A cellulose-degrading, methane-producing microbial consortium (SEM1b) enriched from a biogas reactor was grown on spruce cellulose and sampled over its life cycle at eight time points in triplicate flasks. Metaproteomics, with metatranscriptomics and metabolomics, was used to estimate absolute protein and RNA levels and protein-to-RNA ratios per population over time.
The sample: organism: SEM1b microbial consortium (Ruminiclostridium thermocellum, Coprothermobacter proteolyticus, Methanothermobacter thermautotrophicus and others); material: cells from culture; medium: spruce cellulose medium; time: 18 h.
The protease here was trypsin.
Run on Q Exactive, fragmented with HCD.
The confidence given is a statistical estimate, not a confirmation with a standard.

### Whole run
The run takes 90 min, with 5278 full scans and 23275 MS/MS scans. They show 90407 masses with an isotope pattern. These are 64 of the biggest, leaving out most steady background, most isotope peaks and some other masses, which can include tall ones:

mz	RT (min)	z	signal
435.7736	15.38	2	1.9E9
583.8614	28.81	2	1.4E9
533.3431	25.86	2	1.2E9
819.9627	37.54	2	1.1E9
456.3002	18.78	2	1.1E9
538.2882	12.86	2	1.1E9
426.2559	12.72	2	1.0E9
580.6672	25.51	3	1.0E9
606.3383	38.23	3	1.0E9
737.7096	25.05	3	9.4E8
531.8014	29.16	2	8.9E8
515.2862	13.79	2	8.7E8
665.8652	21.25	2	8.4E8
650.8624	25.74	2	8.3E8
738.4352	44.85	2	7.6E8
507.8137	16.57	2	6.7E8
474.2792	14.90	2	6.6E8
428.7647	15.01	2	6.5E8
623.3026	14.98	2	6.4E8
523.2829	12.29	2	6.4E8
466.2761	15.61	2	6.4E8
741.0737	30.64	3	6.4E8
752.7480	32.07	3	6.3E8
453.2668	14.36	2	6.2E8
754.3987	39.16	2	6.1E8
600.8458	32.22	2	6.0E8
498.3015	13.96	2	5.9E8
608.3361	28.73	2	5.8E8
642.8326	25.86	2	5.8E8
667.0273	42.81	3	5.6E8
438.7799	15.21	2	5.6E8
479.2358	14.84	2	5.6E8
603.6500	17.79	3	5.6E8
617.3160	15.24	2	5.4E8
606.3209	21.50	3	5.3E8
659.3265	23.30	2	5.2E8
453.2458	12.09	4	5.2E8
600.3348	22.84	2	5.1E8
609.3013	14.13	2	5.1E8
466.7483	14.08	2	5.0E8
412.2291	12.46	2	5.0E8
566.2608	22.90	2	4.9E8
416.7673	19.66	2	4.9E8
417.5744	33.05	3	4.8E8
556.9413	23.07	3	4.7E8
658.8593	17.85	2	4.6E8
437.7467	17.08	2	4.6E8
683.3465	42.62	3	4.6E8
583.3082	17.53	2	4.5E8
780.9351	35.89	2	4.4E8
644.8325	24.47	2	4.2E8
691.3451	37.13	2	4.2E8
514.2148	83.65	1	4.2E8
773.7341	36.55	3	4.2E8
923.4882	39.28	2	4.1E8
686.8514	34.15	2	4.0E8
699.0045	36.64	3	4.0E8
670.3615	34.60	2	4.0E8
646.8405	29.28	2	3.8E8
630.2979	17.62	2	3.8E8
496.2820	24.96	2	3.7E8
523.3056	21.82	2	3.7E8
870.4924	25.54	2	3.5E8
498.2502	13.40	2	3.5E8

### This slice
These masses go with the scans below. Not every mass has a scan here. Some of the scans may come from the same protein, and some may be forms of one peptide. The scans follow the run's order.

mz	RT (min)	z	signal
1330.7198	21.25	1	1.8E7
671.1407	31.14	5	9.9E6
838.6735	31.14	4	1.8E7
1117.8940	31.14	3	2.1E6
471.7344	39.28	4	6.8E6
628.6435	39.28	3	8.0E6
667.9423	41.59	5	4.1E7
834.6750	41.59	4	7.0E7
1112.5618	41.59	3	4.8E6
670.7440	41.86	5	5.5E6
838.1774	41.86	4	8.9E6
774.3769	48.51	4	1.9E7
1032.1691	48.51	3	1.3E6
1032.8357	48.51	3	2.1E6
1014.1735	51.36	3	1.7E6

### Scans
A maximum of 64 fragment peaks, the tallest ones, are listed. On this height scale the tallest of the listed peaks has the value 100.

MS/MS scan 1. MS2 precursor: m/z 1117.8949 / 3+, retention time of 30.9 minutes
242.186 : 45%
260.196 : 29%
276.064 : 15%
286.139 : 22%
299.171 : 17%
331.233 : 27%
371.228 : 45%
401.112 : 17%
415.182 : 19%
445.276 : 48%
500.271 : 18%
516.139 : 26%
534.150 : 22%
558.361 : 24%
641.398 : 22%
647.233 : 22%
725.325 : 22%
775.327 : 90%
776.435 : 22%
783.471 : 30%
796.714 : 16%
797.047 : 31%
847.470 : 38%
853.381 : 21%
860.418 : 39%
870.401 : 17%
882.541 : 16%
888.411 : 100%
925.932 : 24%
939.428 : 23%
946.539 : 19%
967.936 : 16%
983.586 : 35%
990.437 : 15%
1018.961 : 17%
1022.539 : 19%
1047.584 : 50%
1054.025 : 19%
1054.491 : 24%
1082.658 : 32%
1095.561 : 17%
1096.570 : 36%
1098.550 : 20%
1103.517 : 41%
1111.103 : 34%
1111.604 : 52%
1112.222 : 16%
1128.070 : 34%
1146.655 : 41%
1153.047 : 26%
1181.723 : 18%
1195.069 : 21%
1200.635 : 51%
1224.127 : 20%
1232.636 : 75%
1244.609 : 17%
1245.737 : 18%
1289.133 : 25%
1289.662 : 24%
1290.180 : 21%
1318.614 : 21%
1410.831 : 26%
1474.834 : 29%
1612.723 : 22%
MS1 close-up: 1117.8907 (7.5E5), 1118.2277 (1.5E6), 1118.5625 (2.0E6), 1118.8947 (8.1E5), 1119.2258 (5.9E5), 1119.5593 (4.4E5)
Fragment ions: y2 (260.196) | y3 (331.233) | y4 (445.276) | y5 (558.361) | y7 (776.435) | y8 (847.470) | y9 (946.539) | y10 (1047.584) | y11 (1146.655) | y15 (1474.834) | y20²⁺ (1054.025) | y23²⁺ (1232.636) | b2 (242.186) | b3 (371.228) | b4 (500.271) | b6 (775.327) | b7 (888.411) | b9 (1098.550) | b13 (1612.723) | b15²⁺ (939.428) | b16²⁺ (967.936) | b19²⁺ (1103.517) | b20²⁺ (1153.047) | y6-CH4SO (641.398) | y8-CH4SO (783.471) | y9-CH4SO (882.541) | y10-CH4SO (983.586) | y11-CH4SO (1082.658) | y12-CH4SO (1181.723) | y15-CH4SO (1410.831) | y23-CH4SO²⁺ (1200.635) | y23-NH3²⁺ (1224.127) | b7-H2O (870.401) | b21-NH3²⁺ (1195.069) | a7 (860.418) | precursor-NH3³⁺ (1112.222) | internal C[Carbamidomethyl]D (276.064) | internal INA (299.171) | internal EEC[Carbamidomethyl]D (534.150) | internal PIFHDD (725.325)
Peptide matches:
#1 LKEEC[Carbamidomethyl]DIPIFHDDQHGTAVVTVAAM[Oxidation]INALK | very strong, 99%
From: Malic protein NAD-binding protein (Cthe_0344, A3DCA3, Acetivibrio thermocellus)

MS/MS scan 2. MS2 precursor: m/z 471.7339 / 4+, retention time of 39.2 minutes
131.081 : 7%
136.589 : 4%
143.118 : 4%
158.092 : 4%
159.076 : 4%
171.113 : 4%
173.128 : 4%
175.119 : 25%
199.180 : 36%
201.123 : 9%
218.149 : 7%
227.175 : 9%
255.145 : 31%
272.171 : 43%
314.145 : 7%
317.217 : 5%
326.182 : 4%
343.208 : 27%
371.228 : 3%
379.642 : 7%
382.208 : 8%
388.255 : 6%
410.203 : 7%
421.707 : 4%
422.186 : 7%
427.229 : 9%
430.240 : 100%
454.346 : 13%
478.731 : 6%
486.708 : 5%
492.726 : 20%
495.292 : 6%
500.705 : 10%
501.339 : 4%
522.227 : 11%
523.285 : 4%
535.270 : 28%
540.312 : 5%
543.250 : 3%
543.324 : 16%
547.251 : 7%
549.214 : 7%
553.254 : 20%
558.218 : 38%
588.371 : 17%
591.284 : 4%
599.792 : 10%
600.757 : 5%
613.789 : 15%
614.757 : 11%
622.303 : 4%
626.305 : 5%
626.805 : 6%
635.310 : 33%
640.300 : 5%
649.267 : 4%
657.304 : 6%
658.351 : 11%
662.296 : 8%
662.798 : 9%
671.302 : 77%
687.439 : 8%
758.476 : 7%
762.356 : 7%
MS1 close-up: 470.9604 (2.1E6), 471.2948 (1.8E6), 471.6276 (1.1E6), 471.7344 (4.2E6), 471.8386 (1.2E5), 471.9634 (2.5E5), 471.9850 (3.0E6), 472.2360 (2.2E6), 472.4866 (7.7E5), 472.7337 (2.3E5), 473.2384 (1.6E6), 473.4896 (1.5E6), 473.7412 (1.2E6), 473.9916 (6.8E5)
Fragment ions: y1 (175.119) | y2 (272.171) | y2²⁺ (136.589) | y3 (343.208) | y4 (430.240) | y5 (543.324) | y6 (658.351) | y12²⁺ (640.300) | b2 (227.175) | b4 (371.228) | y1-NH3 (158.092) | y2-NH3 (255.145) | y3-NH3 (326.182) | a2 (199.180)
Peptide matches:
#1 LISGSFGGINLEDISAPR and a calcium ion in place of two protons (+37.947 Da), position not fixed by the fragments | moderate, 80%
#2 LLSGSFGGINLEDISAPR plus a calcium ion in place of two protons (+37.947 Da), site not determined | very weak, 10%
From: Malic protein NAD-binding protein (Cthe_0344, A3DCA3, Acetivibrio thermocellus)

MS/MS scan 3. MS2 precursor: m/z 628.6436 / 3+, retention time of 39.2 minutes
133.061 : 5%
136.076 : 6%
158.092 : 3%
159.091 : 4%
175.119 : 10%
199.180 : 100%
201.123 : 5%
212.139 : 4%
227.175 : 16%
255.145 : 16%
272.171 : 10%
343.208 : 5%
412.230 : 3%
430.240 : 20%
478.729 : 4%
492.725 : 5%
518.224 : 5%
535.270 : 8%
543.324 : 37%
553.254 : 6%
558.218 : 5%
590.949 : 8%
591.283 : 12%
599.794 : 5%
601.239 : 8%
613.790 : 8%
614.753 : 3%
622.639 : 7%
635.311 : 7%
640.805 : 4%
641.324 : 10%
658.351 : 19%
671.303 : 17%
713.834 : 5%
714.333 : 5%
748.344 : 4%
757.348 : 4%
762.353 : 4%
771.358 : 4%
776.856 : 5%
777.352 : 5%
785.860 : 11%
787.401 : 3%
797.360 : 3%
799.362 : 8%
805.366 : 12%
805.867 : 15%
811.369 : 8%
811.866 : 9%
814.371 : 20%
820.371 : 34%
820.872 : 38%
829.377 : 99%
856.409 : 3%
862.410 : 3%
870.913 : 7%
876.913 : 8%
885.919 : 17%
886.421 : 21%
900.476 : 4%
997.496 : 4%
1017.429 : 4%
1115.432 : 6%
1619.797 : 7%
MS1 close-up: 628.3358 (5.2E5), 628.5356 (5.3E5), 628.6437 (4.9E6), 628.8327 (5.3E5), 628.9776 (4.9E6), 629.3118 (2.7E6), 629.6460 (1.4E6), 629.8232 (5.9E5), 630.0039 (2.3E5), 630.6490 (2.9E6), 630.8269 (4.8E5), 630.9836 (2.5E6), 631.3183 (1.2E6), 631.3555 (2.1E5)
Fragment ions: none
Peptide matches: not identified

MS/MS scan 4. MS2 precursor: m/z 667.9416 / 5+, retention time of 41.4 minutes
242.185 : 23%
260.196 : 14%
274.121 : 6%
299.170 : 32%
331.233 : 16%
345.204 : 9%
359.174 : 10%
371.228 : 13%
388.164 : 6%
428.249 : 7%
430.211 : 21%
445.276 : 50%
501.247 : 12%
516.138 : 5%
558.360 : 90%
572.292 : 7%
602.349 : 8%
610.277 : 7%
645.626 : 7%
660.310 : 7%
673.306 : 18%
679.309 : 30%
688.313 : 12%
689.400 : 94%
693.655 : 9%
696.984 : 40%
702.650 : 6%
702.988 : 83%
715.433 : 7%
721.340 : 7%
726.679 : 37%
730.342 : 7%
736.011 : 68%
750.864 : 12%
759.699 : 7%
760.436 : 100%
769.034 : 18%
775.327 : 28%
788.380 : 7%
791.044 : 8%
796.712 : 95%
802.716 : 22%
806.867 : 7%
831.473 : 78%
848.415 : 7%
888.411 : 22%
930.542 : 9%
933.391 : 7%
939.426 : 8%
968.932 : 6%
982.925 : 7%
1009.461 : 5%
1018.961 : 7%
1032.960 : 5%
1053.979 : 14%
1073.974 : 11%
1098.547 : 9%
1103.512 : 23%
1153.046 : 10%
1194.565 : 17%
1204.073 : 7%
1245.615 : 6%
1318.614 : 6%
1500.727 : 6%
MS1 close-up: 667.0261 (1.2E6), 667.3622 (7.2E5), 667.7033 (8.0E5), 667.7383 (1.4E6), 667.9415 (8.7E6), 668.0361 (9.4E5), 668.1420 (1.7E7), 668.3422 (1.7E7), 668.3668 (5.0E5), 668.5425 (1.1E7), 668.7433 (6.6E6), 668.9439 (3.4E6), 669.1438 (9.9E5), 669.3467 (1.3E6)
Against scan 1, the neutral mass is about 15.99 Da lighter. The peaks in common include scan 1's b9, b15²⁺, b19²⁺, b20²⁺, y2, y3, y4 and y5. Shifted by that mass: scan 1's y7 to 760.436, y8 to 831.473, y9 to 930.542.
Fragment ions: y2 (260.196) | y3 (331.233) | y4 (445.276) | y5 (558.360) | y6 (689.400) | y6²⁺ (345.204) | y7 (760.436) | y8 (831.473) | y9 (930.542) | b2 (242.185) | b3 (371.228) | b6 (775.327) | b6²⁺ (388.164) | b7 (888.411) | b9 (1098.547) | b10 (1245.615) | b13²⁺ (806.867) | b15²⁺ (939.426) | b16³⁺ (645.626) | b17³⁺ (679.309) | b18²⁺ (1053.979) | b18³⁺ (702.988) | b19²⁺ (1103.512) | b19³⁺ (736.011) | b20²⁺ (1153.046) | b20³⁺ (769.034) | b21³⁺ (802.716) | y4-NH3 (428.249) | b17-H2O²⁺ (1009.461) | b21-H2O²⁺ (1194.565) | internal AAM (274.121) | internal INA (299.170) | internal MIN (359.174) | internal AMIN (430.211)
Peptide matches:
#1 LKEEC[Carbamidomethyl]DIPIFHDDQHGTAVVTVAAMINALK | very strong, 99%
From: Malic protein NAD-binding protein (Cthe_0344, A3DCA3, Acetivibrio thermocellus)

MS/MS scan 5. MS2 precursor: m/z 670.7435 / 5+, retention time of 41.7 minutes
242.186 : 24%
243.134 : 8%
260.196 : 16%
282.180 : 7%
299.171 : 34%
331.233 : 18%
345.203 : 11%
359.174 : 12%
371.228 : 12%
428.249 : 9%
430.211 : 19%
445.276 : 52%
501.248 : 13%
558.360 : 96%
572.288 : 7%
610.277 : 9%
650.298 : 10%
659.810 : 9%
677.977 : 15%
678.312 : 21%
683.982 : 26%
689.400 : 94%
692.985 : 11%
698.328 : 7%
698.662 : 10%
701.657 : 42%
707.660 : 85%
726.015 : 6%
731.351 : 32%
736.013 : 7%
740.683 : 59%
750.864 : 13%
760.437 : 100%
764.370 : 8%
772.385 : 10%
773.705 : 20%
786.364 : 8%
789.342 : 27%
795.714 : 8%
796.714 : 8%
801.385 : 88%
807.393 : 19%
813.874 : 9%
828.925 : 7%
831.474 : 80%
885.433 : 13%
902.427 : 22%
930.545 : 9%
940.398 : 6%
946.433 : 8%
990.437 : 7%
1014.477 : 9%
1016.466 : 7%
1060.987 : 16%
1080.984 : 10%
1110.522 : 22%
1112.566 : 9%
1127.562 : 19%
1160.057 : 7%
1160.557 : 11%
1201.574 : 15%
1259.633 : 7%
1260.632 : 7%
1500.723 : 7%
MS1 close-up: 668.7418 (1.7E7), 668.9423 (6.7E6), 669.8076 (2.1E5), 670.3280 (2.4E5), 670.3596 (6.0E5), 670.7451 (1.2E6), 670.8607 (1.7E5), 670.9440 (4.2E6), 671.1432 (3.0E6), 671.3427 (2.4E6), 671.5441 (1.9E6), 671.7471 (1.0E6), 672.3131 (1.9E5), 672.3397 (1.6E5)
Against scan 4, the neutral mass is about 14.01 Da heavier. Recurring here: that scan's y3, y4, y5, y6, y6²⁺, y7, y8 and y9. Moved by the same mass, divided by the ion's charge: that scan's b6 to 789.342, b7 to 902.427, b9 to 1112.566, b10 to 1259.633, b13²⁺ to 813.874.
Fragment ions: y2 (260.196) | y3 (331.233) | y4 (445.276) | y5 (558.360) | y6 (689.400) | y6²⁺ (345.203) | y7 (760.437) | y8 (831.474) | y9 (930.545) | b2 (242.186) | b3 (371.228) | b6 (789.342) | b7 (902.427) | b9 (1112.566) | b10 (1259.633) | b13²⁺ (813.874) | b15²⁺ (946.433) | b16³⁺ (650.298) | b17³⁺ (683.982) | b18²⁺ (1060.987) | b18³⁺ (707.660) | b19²⁺ (1110.522) | b19³⁺ (740.683) | b20²⁺ (1160.057) | b20³⁺ (773.705) | b21³⁺ (807.393) | y4-NH3 (428.249) | b17-H2O²⁺ (1016.466) | b21-H2O²⁺ (1201.574) | internal INA (299.171) | internal MIN (359.174) | internal AMIN (430.211) | b20²⁺+i (1160.557) | b10+i (1260.632)
Peptide matches:
#1 LKEEC[Propionamide]DIPIFHDDQHGTAVVTVAAMINALK | moderate, 70%
From: Malic protein NAD-binding protein (Cthe_0344, A3DCA3, Acetivibrio thermocellus), if the peptide is right

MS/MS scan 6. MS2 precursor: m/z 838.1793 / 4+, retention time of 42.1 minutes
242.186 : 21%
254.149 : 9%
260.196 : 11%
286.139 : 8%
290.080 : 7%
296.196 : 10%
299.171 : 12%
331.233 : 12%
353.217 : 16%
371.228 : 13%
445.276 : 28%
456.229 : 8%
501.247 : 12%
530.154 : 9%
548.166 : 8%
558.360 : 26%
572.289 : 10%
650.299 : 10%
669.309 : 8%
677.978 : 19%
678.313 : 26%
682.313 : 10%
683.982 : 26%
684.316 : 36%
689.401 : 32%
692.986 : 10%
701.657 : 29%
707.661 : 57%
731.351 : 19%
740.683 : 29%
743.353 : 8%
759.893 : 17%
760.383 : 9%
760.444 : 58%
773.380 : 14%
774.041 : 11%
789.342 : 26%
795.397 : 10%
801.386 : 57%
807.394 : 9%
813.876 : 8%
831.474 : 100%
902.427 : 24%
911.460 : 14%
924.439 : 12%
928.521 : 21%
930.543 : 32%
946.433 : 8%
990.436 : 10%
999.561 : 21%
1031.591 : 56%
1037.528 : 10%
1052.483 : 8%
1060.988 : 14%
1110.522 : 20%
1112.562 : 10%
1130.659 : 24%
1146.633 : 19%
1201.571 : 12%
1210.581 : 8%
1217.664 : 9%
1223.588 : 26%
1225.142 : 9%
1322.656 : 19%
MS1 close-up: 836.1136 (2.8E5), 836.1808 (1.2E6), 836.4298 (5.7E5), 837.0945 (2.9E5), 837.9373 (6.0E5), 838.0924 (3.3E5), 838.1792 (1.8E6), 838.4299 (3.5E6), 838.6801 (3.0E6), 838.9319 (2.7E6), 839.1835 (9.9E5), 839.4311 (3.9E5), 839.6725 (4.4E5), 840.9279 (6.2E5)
Compared with scan 4, the neutral mass is about 14.02 Da heavier. The peaks in common include that scan's y2, y3, y4, y5, y6, y7, y8 and y9. Moved by the same mass, divided by the ion's charge: scan 4's b6 to 789.342, b7 to 902.427, b9 to 1112.562, b13²⁺ to 813.876, b15²⁺ to 946.433.
Fragment ions: y2 (260.196) | y3 (331.233) | y4 (445.276) | y5 (558.360) | y6 (689.401) | y7 (760.444) | y8 (831.474) | y9 (930.543) | y10 (1031.591) | y11 (1130.659) | b2 (242.186) | b3 (371.228) | b6 (789.342) | b7 (902.427) | b9 (1112.562) | b13²⁺ (813.876) | b15²⁺ (946.433) | b16³⁺ (650.299) | b17³⁺ (683.982) | b18²⁺ (1060.988) | b18³⁺ (707.661) | b19²⁺ (1110.522) | b19³⁺ (740.683) | b21²⁺ (1210.581) | b21³⁺ (807.394) | y20-NH3²⁺ (1037.528) | b3-H2O (353.217) | b18-NH3²⁺ (1052.483) | b21-H2O²⁺ (1201.571) | internal C[Propionamide]D (290.080) | internal INA (299.171) | internal EEC[Propionamide]D (548.166) | b17³⁺+i (684.316)
Peptide matches:
#1 LKEEC[Propionamide]DIPIFHDDQHGTAVVTVAAMINALK | moderate, 70%
From: Malic protein NAD-binding protein (Cthe_0344, A3DCA3, Acetivibrio thermocellus), if the peptide is right

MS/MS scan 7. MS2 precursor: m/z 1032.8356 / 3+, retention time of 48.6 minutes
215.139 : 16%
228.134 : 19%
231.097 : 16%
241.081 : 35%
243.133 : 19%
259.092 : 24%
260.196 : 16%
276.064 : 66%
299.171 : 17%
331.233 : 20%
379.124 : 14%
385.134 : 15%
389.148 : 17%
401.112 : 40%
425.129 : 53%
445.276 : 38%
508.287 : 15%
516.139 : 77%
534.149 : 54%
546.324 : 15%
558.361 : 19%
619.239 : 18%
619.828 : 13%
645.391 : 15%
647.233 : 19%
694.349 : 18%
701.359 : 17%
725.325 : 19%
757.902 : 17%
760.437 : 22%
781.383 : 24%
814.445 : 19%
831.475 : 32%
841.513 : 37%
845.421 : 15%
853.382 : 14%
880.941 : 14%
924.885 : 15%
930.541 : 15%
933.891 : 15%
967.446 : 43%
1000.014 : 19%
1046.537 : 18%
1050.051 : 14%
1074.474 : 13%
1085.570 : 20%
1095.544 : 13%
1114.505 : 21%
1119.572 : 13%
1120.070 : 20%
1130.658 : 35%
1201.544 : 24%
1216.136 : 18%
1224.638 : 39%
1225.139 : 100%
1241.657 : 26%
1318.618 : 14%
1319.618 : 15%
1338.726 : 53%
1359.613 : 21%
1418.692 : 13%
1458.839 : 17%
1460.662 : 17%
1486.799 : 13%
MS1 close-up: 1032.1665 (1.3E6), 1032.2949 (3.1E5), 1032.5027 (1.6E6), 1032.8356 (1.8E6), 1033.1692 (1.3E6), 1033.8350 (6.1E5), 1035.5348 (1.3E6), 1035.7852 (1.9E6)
Fragment ions: y2 (260.196) | y3 (331.233) | y4 (445.276) | y5 (558.361) | y7 (760.437) | y8 (831.475) | y9 (930.541) | y11 (1130.658) | y15 (1458.839) | y21²⁺ (1119.572) | y23²⁺ (1224.638) | b2 (259.092) | b4 (534.149) | b5 (647.233) | y8-NH3 (814.445) | b2-H2O (241.081) | b3-H2O (401.112) | b4-H2O (516.139) | b16-NH3²⁺ (924.885) | b19-NH3²⁺ (1074.474) | a2 (231.097) | a5 (619.239) | internal INA (299.171) | internal C[Carbamidomethyl]DI (389.148) | internal PIFHDD (725.325) | y21²⁺+i (1120.070) | y23²⁺+i (1225.139)
Peptide matches:
#1 EEC[Carbamidomethyl]DIPIFHDDQHGTAVVTVAAMINALK selected as M+2 | weak, 45%
#2 EEC[Carbamidomethyl]DIPIFHDDQ[Deamidated]HGTAVVTVAAMINALK selected as M+1 | weak, 40%
From: Malic protein NAD-binding protein (Cthe_0344, A3DCA3, Acetivibrio thermocellus)

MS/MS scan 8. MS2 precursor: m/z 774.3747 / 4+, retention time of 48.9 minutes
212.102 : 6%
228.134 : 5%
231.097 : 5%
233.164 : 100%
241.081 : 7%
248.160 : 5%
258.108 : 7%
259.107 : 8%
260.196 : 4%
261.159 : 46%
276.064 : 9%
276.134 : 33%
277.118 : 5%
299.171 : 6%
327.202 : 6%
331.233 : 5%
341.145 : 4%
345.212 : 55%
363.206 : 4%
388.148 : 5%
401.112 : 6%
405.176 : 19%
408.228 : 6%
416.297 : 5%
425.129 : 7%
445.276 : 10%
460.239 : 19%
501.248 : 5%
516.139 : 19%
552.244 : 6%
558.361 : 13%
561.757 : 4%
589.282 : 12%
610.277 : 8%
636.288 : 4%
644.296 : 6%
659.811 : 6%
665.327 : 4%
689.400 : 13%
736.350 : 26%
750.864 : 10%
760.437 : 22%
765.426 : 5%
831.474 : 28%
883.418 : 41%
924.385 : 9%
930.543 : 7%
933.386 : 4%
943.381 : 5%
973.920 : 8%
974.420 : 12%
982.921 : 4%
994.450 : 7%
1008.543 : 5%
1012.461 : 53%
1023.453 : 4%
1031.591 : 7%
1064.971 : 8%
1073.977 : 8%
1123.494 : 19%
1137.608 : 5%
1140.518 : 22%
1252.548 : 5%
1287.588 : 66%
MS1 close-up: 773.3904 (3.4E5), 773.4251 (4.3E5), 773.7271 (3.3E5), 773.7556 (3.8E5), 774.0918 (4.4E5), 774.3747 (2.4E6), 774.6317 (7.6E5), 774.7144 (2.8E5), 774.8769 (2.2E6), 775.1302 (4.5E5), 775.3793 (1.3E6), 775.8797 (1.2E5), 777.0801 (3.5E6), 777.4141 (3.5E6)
Relative to scan 4, the neutral mass is about 241.20 Da lighter. The peaks in common include scan 4's y2, y3, y4, y5, y6, y7, y8 and y9. Moved by the same mass, divided by the ion's charge: scan 4's b18²⁺ to 933.386 (b16²⁺ here), b19²⁺ to 982.921 (b17²⁺ here).
Fragment ions: y2 (260.196) | y3 (331.233) | y4 (445.276) | y5 (558.361) | y6 (689.400) | y7 (760.437) | y8 (831.474) | y9 (930.543) | y10 (1031.591) | b16²⁺ (933.386) | b17²⁺ (982.921) | b2-H2O (241.081) | b3-H2O (401.112) | b4-H2O (516.139) | b9-H2O (1123.494) | b16-H2O²⁺ (924.385) | b17-H2O²⁺ (973.920) | b18-H2O²⁺ (1023.453) | b19-H2O²⁺ (1073.977) | a2 (231.097) | internal INA (299.171) | b17-H2O²⁺+i (974.420)
Peptide matches:
#1 EEC[Carbamidomethyl]DIPIFHDDQHGTAVVTVAAMINALK | strong, 90%
From: Malic protein NAD-binding protein (Cthe_0344, A3DCA3, Acetivibrio thermocellus)

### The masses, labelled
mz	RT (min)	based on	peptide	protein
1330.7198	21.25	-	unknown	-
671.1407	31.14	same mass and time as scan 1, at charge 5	LKEEC[Carbamidomethyl]DIPIFHDDQHGTAVVTVAAM[Oxidation]INALK	Malic protein NAD-binding protein (A3DCA3)
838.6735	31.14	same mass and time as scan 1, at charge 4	LKEEC[Carbamidomethyl]DIPIFHDDQHGTAVVTVAAM[Oxidation]INALK	Malic protein NAD-binding protein (A3DCA3)
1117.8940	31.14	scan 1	LKEEC[Carbamidomethyl]DIPIFHDDQHGTAVVTVAAM[Oxidation]INALK	Malic protein NAD-binding protein (A3DCA3)
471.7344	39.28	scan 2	LISGSFGGINLEDISAPR, carrying a calcium ion in place of two protons (+37.947 Da) at an undetermined site (I or L uncertain)	Malic protein NAD-binding protein (A3DCA3)
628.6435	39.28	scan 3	unknown	-
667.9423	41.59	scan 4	LKEEC[Carbamidomethyl]DIPIFHDDQHGTAVVTVAAMINALK	Malic protein NAD-binding protein (A3DCA3)
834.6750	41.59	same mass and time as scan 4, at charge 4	LKEEC[Carbamidomethyl]DIPIFHDDQHGTAVVTVAAMINALK	Malic protein NAD-binding protein (A3DCA3)
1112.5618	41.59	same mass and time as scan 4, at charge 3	LKEEC[Carbamidomethyl]DIPIFHDDQHGTAVVTVAAMINALK	Malic protein NAD-binding protein (A3DCA3)
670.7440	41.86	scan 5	LKEEC[Propionamide]DIPIFHDDQHGTAVVTVAAMINALK (uncertain)	Malic protein NAD-binding protein (A3DCA3), if the peptide is right
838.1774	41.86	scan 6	LKEEC[Propionamide]DIPIFHDDQHGTAVVTVAAMINALK (uncertain)	Malic protein NAD-binding protein (A3DCA3), if the peptide is right
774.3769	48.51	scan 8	EEC[Carbamidomethyl]DIPIFHDDQHGTAVVTVAAMINALK	Malic protein NAD-binding protein (A3DCA3)
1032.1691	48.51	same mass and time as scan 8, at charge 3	EEC[Carbamidomethyl]DIPIFHDDQHGTAVVTVAAMINALK	Malic protein NAD-binding protein (A3DCA3)
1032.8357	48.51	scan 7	EEC[Carbamidomethyl]DIPIFHDDQHGTAVVTVAAMINALK selected as M+2 (uncertain)	Malic protein NAD-binding protein (A3DCA3)
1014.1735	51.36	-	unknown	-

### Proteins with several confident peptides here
- Scans 1, 2, 4, 7 and 8: 3 peptides of Malic protein NAD-binding protein (Cthe_0344, A3DCA3, Acetivibrio thermocellus). These scans cover residues 122-139 and 147-176 of its 390 residues. Scans 5 and 6 may belong here too.